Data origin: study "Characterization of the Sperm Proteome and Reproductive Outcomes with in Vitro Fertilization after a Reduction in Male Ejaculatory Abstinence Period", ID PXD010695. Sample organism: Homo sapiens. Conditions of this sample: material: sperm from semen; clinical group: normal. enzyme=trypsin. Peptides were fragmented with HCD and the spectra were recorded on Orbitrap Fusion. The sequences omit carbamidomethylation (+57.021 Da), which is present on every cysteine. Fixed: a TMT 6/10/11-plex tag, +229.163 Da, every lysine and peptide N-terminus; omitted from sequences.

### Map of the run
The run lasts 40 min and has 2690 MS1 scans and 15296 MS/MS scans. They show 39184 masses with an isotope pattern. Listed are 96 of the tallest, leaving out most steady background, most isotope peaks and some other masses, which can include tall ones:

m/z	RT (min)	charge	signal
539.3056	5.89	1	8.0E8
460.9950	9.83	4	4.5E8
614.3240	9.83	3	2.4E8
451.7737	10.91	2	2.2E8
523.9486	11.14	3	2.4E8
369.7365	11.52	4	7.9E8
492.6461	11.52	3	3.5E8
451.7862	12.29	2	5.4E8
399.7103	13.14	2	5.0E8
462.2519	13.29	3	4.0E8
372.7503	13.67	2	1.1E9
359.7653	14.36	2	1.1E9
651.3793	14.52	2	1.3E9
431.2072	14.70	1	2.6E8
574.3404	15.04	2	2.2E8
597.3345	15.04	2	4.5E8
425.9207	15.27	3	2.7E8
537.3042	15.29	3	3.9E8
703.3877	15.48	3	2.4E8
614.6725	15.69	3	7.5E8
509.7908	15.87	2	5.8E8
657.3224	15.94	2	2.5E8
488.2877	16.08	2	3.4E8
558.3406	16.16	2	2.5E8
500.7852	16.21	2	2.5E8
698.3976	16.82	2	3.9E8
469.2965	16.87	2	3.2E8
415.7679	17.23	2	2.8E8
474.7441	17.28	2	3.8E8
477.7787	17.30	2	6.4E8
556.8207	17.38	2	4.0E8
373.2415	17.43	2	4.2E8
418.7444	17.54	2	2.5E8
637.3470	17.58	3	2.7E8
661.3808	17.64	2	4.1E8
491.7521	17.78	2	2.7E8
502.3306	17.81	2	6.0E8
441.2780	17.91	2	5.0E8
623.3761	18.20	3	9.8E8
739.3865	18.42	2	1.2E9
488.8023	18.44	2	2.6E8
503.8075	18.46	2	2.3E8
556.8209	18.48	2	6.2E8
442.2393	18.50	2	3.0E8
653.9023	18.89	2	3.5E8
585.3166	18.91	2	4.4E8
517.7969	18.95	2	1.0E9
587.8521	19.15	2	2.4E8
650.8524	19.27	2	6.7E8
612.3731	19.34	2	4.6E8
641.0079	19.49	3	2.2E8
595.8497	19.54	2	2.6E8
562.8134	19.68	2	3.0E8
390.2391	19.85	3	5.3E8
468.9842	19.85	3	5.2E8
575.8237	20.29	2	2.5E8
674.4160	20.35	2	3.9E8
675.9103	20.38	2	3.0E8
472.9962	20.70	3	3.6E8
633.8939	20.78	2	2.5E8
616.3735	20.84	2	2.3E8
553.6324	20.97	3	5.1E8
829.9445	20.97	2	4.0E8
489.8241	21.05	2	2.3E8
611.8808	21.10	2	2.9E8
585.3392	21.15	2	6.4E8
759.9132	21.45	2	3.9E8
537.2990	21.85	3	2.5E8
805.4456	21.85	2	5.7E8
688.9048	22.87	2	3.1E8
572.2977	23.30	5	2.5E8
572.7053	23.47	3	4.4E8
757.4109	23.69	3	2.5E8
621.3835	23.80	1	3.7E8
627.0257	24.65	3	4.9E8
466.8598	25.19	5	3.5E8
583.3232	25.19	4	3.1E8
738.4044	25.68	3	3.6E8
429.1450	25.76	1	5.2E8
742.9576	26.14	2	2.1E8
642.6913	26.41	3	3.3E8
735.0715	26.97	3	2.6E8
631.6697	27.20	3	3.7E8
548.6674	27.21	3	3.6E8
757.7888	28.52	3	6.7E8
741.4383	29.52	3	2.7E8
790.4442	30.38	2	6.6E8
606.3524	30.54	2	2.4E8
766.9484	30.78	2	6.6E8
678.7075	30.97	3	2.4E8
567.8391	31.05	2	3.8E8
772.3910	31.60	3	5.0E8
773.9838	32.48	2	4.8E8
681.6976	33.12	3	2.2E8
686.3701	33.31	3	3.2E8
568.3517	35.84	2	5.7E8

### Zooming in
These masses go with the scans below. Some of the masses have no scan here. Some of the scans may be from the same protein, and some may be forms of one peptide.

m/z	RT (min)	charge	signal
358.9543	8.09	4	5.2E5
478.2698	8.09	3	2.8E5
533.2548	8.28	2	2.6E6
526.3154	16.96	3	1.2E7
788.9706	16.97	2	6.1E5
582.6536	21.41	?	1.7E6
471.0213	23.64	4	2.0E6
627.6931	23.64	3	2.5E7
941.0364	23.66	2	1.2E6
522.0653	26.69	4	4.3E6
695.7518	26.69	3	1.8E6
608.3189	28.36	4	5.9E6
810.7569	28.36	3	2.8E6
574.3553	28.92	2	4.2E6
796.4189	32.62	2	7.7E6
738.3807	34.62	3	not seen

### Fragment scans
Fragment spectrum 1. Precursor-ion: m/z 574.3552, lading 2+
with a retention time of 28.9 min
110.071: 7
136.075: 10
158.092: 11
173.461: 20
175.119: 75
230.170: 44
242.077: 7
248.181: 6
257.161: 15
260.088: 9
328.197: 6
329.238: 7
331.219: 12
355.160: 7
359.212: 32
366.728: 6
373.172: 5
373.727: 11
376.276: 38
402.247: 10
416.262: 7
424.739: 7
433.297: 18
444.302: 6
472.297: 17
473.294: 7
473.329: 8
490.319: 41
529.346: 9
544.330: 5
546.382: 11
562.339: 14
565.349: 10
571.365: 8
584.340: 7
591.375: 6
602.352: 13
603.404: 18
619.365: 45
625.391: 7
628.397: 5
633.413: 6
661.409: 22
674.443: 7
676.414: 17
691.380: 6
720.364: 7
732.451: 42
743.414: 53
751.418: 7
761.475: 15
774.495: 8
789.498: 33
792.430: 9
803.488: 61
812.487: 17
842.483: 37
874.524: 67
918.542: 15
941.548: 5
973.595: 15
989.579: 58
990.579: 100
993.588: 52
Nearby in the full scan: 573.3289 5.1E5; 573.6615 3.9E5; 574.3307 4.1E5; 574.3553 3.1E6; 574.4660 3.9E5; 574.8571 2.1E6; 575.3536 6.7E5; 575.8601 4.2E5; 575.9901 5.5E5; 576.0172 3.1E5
Sequence: ELFLAAVR
Certainty: 99%
From: Peroxisomal targeting signal 1 receptor (PEX5, P50542)
Assignments:
158.092  y1-NH3
175.119  y1
230.170  cleaved tag
257.161  y2-NH3
328.197  y3-NH3
331.219  a1
359.212  b1
416.262  y4
444.302  a2
472.297  b2
529.346  y5
565.349  parent-H2O(2+)
591.375  a3
619.365  b3
676.414  y6
732.451  b4
789.498  y7
803.488  b5
874.524  b6
973.595  b7

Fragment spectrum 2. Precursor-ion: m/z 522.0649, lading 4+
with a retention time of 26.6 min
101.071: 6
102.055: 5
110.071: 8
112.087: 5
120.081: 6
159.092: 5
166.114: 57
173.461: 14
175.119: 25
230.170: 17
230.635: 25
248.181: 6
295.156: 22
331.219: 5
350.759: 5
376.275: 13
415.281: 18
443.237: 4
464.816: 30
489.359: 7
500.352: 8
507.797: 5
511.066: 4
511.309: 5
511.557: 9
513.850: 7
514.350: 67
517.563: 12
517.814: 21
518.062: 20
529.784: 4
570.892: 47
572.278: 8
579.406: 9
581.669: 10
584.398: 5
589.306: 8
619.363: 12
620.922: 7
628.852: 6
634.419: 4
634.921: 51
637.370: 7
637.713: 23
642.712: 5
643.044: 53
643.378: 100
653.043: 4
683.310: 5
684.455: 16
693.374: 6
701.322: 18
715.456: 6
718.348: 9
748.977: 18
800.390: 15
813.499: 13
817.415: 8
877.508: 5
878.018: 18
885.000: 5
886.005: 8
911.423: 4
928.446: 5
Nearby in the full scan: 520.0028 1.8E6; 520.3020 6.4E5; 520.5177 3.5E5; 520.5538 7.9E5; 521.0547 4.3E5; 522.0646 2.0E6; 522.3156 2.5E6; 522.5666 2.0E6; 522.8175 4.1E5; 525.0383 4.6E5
Sequence: LKEVVLQVEEERR
Certainty: 99%
From: Myosin-14 (MYH14, Q7Z406)
Assignments:
101.071  imm Q
102.055  imm E
112.087  imm R-NH3
166.114  y2(2+)
175.119  y1
230.170  cleaved tag
230.635  y3(2+)
295.156  y4(2+)
331.219  y2
350.759  b2(2+)
415.281  b3(2+)
443.237  y3-NH3
464.816  b4(2+)
514.350  b5(2+)
517.563  parent-H2O(4+)
517.814  parent-NH3(4+)
518.062  parent-NH3(4+)+i
529.784  y8(2+)
570.892  b6(2+)
572.278  y4-NH3
581.669  y12(3+)
589.306  y4
628.852  y10(2+)
634.921  b7(2+)
637.713  b12(3+)
684.455  b8(2+)
693.374  y11(2+)
701.322  y5-NH3
718.348  y5
748.977  b9(2+)
800.390  y6-NH3
813.499  b10(2+)
817.415  y6
878.018  b11(2+)
928.446  y7-NH3

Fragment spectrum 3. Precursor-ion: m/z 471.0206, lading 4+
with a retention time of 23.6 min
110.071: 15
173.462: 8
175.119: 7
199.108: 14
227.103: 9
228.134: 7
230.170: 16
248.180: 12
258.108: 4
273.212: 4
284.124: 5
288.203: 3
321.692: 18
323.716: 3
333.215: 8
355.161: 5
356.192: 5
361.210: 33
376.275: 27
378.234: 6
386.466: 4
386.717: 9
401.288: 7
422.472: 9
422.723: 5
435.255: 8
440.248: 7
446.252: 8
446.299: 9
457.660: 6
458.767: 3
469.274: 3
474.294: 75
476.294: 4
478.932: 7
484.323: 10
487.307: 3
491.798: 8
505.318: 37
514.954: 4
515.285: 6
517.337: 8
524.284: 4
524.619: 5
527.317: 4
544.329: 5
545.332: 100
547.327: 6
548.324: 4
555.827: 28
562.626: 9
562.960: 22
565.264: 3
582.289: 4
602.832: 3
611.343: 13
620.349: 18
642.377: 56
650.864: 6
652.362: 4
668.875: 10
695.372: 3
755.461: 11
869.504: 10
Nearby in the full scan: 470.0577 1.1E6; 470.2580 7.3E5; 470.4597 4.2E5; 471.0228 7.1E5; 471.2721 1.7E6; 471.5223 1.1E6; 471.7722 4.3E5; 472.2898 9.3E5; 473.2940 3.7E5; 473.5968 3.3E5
Sequence: MLAPEGALNIHEK
Certainty: 99%
From: Phosphatidylinositol transfer protein alpha isoform (PITPNA, Q00169)
Assignments:
110.071  imm H
199.108  internal-PE-CO
227.103  internal-PE
228.134  internal-LN
230.170  cleaved tag
258.108  internal-EGA
284.124  internal-PEG
321.692  y3(2+)
333.215  a1
355.161  internal-APEG
356.192  internal-GALN
361.210  b1
376.275  y1
378.234  y4(2+)
435.255  y5(2+)
446.252  y10(3+)
446.299  a2
474.294  b2
487.307  y2-H2O
491.798  y6(2+)
505.318  y2
517.337  a3
527.317  y7(2+)
545.332  b3
555.827  y8(2+)
582.289  internal-PEGALN
611.343  y9-H2O(2+)
620.349  y9(2+)
668.875  y10(2+)
755.461  y4
869.504  y5

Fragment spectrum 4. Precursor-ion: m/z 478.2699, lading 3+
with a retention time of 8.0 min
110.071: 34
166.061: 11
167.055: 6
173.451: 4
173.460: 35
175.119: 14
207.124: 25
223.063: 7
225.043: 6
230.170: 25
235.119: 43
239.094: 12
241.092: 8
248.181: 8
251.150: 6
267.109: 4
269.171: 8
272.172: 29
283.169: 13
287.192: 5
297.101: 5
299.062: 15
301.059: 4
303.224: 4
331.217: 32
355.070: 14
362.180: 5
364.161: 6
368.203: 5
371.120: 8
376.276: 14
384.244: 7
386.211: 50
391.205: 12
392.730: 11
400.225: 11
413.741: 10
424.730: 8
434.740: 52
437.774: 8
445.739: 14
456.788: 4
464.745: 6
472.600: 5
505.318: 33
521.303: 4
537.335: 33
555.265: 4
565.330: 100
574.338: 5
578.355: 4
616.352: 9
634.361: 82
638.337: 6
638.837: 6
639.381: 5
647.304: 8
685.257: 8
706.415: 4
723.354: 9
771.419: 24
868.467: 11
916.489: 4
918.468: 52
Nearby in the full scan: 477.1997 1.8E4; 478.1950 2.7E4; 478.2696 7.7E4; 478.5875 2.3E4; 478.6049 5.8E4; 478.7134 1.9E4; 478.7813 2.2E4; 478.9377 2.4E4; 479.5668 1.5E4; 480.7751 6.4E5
Sequence: TPHPHEEK
Certainty: 99%
From: POC1 centriolar protein homolog B (POC1B, Q8TC44)
Assignments:
110.071  imm H
207.124  internal-PH-CO
230.170  cleaved tag
235.119  internal-PH
267.109  internal-HE
283.169  b3(2+)
303.224  a1
331.217  b1
364.161  internal-PHE
376.276  y1
386.211  y4(2+)
400.225  b5(2+)
434.740  y5(2+)
464.745  b6(2+)
505.318  y2
537.335  a3
565.330  b3
616.352  y3-H2O
634.361  y3
771.419  y4
868.467  y5

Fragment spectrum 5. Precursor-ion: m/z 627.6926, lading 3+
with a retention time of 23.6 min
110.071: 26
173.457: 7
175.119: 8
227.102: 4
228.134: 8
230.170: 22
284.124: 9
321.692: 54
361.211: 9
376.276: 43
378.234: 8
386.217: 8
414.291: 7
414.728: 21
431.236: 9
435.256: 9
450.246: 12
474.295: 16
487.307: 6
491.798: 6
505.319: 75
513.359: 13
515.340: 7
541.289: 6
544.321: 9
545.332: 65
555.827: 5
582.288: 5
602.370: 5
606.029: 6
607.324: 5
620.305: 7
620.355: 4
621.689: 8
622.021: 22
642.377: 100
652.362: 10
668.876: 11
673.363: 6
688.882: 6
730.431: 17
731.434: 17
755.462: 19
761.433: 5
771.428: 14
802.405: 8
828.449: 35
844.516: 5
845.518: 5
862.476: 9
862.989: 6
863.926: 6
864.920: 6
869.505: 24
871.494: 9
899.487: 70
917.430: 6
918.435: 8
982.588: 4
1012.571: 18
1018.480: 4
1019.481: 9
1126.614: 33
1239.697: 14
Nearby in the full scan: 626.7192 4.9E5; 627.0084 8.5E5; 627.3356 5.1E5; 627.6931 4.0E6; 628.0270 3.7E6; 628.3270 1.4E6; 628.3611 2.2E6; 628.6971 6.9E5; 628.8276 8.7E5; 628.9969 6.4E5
The same neutral mass as scan 3, in a different charge state and at about the same time. Shared peaks include that scan's y4, y4(2+), y5, y5(2+), y6(2+), y8(2+), y9(2+) and y10(2+).
Sequence: MLAPEGALNIHEK
Certainty: 99%
From: Phosphatidylinositol transfer protein alpha isoform (PITPNA, Q00169)
Assignments:
110.071  imm H
227.102  internal-PE
228.134  internal-LN
230.170  cleaved tag
284.124  internal-PEG
321.692  y3(2+)
361.211  b1
376.276  y1
378.234  y4(2+)
435.256  y5(2+)
474.295  b2
487.307  y2-H2O
491.798  y6(2+)
505.319  y2
545.332  b3
555.827  y8(2+)
582.288  internal-PEGALN
620.355  y9(2+)
621.689  parent-H2O(3+)
622.021  parent-NH3(3+)
668.876  y10(2+)
688.882  b11(2+)
755.462  y4
771.428  b5
828.449  b6
869.505  y5
871.494  a7
899.487  b7
982.588  y6
1012.571  b8
1126.614  b9
1239.697  b10

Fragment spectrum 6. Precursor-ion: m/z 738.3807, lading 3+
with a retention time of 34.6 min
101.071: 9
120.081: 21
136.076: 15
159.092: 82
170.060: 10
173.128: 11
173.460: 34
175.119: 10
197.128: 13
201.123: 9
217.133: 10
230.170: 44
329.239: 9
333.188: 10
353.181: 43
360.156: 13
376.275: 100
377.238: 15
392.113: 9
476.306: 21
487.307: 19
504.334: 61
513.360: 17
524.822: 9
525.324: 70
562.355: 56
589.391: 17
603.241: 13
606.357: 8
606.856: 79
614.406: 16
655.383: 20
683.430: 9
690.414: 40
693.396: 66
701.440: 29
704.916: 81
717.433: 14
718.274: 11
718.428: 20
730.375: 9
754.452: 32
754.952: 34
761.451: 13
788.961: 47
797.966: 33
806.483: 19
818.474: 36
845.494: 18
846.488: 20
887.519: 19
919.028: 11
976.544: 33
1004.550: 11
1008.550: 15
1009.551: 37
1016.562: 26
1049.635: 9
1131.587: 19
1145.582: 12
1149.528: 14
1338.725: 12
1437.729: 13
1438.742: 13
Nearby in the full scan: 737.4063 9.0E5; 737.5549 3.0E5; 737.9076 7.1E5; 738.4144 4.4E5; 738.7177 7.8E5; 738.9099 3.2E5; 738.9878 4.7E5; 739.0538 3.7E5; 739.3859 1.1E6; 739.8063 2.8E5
Sequence: GLITSWEDM[Oxidation]EIMWK
Certainty: 99%
From: Actin-related protein T3 (ACTRT3, Q9BYD9)
Assignments:
159.092  imm W
230.170  cleaved tag
376.275  y1
392.113  internal-EDM[Oxidation]
513.360  b3
562.355  y2
614.406  b4
683.430  b5-H2O
693.396  y3
701.440  b5
806.483  y4
887.519  b6
1016.562  b7
1131.587  b8

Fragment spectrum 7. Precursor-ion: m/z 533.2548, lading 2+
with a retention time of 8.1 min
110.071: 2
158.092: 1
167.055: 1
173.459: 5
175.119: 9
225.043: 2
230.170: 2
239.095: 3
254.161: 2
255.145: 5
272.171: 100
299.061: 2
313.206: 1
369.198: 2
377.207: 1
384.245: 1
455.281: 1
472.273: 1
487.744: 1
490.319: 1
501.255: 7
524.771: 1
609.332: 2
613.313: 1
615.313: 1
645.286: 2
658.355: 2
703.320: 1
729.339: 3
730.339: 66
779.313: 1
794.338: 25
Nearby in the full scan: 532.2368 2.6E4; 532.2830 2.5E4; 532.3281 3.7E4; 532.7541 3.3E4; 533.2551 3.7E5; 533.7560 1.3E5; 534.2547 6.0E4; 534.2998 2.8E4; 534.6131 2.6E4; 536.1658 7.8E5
Sequence: GM[Oxidation]DMNPR
Certainty: 30%
Alternatives: GMDM[Oxidation]NPR 10%
The peaks do not settle the modification site.
From: Modulator of apoptosis 1 (MOAP1, Q96BY2), if the peptide is right
Assignments (top candidate):
158.092  y1-NH3
175.119  y1
230.170  cleaved tag
254.161  y2-H2O
255.145  y2-NH3
272.171  y2
501.255  parent-CH4SO(2+)
730.339  b5-CH4SO
779.313  y6
794.338  b5

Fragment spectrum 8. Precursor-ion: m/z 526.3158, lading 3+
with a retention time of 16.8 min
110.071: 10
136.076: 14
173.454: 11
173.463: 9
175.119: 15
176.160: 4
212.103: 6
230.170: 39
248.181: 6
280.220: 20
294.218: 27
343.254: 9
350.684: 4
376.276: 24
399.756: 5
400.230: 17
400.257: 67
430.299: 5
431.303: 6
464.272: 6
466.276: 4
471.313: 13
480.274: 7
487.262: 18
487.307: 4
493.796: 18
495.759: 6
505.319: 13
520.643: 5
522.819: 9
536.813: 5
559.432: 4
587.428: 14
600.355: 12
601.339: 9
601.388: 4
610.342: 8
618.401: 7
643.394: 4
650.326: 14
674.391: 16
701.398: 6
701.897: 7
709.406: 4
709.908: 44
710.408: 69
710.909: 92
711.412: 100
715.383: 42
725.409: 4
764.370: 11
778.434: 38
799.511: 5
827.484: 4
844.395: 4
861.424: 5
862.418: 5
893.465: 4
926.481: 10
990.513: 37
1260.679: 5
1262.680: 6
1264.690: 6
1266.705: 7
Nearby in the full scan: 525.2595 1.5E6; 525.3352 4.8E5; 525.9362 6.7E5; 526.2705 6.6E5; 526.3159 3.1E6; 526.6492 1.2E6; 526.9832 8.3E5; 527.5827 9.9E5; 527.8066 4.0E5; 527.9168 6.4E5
Sequence: KPDCLEK
Certainty: 99%
From: Actin-related protein T3 (ACTRT3, Q9BYD9)
Assignments:
230.170  cleaved tag
294.218  b1(2+)
376.276  y1
400.257  b3(2+)
480.274  b4(2+)
487.307  y2-H2O
495.759  y6(2+)
505.319  y2
520.643  parent-NH3(3+)
536.813  b5(2+)
559.432  a1
587.428  b1
601.339  b6(2+)
618.401  y3
778.434  y4
799.511  b3
893.465  y5
990.513  y6

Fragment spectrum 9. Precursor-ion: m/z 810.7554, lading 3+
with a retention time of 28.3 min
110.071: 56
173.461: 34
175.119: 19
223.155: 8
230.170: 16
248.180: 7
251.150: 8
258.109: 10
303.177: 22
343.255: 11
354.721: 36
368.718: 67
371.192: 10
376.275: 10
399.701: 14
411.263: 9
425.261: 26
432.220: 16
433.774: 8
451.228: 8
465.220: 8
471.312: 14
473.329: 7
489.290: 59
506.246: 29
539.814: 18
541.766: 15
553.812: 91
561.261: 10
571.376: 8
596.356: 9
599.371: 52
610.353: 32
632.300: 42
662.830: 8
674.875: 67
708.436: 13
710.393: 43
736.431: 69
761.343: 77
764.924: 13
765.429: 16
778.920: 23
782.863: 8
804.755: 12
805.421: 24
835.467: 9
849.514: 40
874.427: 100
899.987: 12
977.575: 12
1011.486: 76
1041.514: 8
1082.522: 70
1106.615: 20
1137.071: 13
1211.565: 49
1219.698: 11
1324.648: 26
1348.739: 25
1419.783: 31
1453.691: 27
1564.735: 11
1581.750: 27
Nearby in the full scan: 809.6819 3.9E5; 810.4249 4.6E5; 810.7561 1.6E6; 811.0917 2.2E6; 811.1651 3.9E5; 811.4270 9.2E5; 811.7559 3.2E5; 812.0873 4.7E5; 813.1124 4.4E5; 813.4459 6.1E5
Sequence: LQQHIQELEAHLEAEEGAR
Certainty: 99%
From: Myosin-14 (MYH14, Q7Z406)
Assignments:
110.071  imm H
175.119  y1
223.155  internal-HI-CO
230.170  cleaved tag
251.150  internal-HI
258.109  internal-QE
303.177  y3
343.255  b1
368.718  b4(2+)
371.192  internal-IQE
425.261  b5(2+)
432.220  y4
451.228  internal-LEAH
471.312  b2
489.290  b6(2+)
506.246  y9(2+)
541.766  y10(2+)
553.812  b7(2+)
561.261  y5
571.376  a3
599.371  b3
610.353  b8(2+)
632.300  y6
662.830  y12(2+)
674.875  b9(2+)
708.436  a4
710.393  b10(2+)
736.431  b4
761.343  y7
778.920  b11(2+)
782.863  y14-NH3(2+)
804.755  parent-H2O(3+)
835.467  b12(2+)
849.514  b5
874.427  y8
899.987  b13(2+)
977.575  b6
1011.486  y9
1082.522  y10
1106.615  b7
1211.565  y11
1219.698  b8
1324.648  y12
1348.739  b9
1419.783  b10
1453.691  y13
1564.735  y14-NH3
1581.750  y14

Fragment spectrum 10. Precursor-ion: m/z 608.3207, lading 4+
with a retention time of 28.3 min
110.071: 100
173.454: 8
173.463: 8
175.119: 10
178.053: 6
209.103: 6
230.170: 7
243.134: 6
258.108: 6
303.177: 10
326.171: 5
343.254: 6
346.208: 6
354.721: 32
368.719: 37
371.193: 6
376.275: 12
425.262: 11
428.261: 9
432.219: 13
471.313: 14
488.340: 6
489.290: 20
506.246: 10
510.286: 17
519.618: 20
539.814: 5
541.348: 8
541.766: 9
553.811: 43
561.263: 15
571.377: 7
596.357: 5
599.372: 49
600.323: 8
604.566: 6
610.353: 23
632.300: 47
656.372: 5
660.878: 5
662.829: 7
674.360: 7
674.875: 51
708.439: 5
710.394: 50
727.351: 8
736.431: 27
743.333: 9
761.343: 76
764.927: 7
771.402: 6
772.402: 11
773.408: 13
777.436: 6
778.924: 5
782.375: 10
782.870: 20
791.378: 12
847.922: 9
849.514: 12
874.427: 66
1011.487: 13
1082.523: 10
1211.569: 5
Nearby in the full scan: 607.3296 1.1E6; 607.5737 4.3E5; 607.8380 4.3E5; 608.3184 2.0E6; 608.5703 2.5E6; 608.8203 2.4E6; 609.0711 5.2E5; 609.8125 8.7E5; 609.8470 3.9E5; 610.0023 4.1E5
The same neutral mass as scan 9, in a different charge state and at about the same time. Shared peaks include that scan's y7, y8, y9, y9(2+), y10, y10(2+), y11 and y12(2+).
Sequence: LQQHIQELEAHLEAEEGAR
Certainty: 99%
From: Myosin-14 (MYH14, Q7Z406)
Assignments:
110.071  imm H
175.119  y1
209.103  internal-AH
230.170  cleaved tag
243.134  internal-EL
258.108  internal-QE
303.177  y3
343.254  b1
368.719  b4(2+)
371.193  internal-IQE
425.262  b5(2+)
432.219  y4
471.313  b2
489.290  b6(2+)
506.246  y9(2+)
519.618  b11(3+)
541.766  y10(2+)
553.811  b7(2+)
561.263  y5
571.377  a3
599.372  b3
600.323  b13(3+)
610.353  b8(2+)
632.300  y6
662.829  y12(2+)
674.875  b9(2+)
708.439  a4
710.394  b10(2+)
727.351  y13(2+)
736.431  b4
743.333  y7-H2O
761.343  y7
778.924  b11(2+)
782.375  y14-H2O(2+)
782.870  y14-NH3(2+)
791.378  y14(2+)
847.922  y15(2+)
849.514  b5
874.427  y8
1011.487  y9
1082.523  y10
1211.569  y11

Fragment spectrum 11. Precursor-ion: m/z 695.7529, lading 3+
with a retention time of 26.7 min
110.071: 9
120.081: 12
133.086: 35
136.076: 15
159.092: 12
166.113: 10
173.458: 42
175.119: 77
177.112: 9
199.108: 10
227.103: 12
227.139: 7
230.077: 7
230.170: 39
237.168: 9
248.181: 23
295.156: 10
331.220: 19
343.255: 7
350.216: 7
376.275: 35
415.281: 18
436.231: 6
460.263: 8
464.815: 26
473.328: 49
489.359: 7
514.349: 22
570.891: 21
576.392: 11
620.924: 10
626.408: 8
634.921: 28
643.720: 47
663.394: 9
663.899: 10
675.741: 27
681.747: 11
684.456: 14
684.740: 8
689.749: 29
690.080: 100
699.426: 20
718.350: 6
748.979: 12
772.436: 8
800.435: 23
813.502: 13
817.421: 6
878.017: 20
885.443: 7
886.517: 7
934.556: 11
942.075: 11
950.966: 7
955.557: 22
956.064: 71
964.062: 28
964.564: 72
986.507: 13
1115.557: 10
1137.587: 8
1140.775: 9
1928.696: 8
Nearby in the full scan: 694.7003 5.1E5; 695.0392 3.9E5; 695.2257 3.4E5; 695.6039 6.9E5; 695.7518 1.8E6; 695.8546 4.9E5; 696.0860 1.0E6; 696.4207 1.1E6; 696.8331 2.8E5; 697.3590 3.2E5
Same neutral mass as scan 2, in a different charge state and at about the same time. Shared peaks include scan 2's b10(2+), b11(2+), y1, y2, y2(2+), y4(2+), y5 and y6.
Sequence: LKEVVLQVEEERR
Certainty: 99%
From: Myosin-14 (MYH14, Q7Z406)
Assignments:
166.113  y2(2+)
175.119  y1
230.170  cleaved tag
295.156  y4(2+)
331.220  y2
343.255  b1
415.281  b3(2+)
460.263  y3
464.815  b4(2+)
514.349  b5(2+)
570.891  b6(2+)
626.408  b7-NH3(2+)
634.921  b7(2+)
684.456  b8(2+)
689.749  parent-H2O(3+)
690.080  parent-NH3(3+)
718.350  y5
748.979  b9(2+)
813.502  b10(2+)
817.421  y6
878.017  b11(2+)
956.064  b12(2+)
1140.775  b6

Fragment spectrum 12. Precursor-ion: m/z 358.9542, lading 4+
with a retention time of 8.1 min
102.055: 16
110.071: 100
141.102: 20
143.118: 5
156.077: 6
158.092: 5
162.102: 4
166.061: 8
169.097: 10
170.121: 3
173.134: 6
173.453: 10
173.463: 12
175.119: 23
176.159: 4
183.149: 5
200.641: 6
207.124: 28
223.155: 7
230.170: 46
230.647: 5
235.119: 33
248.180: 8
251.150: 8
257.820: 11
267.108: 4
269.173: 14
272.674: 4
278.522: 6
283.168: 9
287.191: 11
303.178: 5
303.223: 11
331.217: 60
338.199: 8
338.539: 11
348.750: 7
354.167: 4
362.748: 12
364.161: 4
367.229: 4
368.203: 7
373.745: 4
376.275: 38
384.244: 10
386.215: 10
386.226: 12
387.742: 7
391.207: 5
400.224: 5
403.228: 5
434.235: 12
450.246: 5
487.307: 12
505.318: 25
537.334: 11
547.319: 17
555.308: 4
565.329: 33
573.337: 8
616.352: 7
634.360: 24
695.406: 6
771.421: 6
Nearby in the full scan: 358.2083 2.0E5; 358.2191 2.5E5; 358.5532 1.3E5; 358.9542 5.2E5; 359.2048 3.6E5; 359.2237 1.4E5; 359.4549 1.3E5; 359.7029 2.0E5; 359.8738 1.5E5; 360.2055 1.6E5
Same neutral mass as scan 4, in a different charge state and at about the same time. Shared peaks include scan 4's b3, b3(2+), b5(2+), y1, y2, y3, y4 and y4(2+).
Sequence: TPHPHEEK
Certainty: 99%
From: POC1 centriolar protein homolog B (POC1B, Q8TC44)
Assignments:
102.055  imm E
110.071  imm H
207.124  internal-PH-CO
230.170  cleaved tag
235.119  internal-PH
267.108  internal-HE
283.168  b3(2+)
303.223  a1
331.217  b1
364.161  internal-PHE
368.203  y7(3+)
376.275  y1
386.215  y4(2+)
400.224  b5(2+)
487.307  y2-H2O
505.318  y2
537.334  a3
547.319  b3-H2O
565.329  b3
616.352  y3-H2O
634.360  y3
771.421  y4

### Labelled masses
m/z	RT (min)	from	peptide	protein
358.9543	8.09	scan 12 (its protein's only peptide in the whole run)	TPHPHEEK	POC1B (rests on one peptide)
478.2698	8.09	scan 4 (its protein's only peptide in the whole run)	TPHPHEEK	POC1B (rests on one peptide)
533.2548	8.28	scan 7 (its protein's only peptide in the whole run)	GM[Oxidation]DMNPR (only a guess)	MOAP1, if the peptide is right (rests on one peptide)
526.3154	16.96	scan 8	KPDCLEK	ACTRT3
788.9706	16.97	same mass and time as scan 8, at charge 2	KPDCLEK	ACTRT3
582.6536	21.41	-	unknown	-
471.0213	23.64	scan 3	MLAPEGALNIHEK	PITPNA
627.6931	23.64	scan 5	MLAPEGALNIHEK	PITPNA
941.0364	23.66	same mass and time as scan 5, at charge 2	MLAPEGALNIHEK	PITPNA
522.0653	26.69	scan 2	LKEVVLQVEEERR	MYH14
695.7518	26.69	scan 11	LKEVVLQVEEERR	MYH14
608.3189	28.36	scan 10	LQQHIQELEAHLEAEEGAR	MYH14
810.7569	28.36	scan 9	LQQHIQELEAHLEAEEGAR	MYH14
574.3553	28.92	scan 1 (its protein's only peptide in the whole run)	ELFLAAVR	PEX5 (rests on one peptide)
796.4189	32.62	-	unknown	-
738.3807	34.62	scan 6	GLITSWEDM[Oxidation]EIMWK	ACTRT3

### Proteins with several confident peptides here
- Scans 2, 9, 10 and 11: 2 peptides of Myosin-14 (MYH14, Q7Z406). These scans cover residues 965-983 and 1868-1880 of its 1995 residues.
- Scans 6 and 8: 2 peptides of Actin-related protein T3 (ACTRT3, Q9BYD9). These scans cover residues 73-86 and 229-235 of its 372 residues.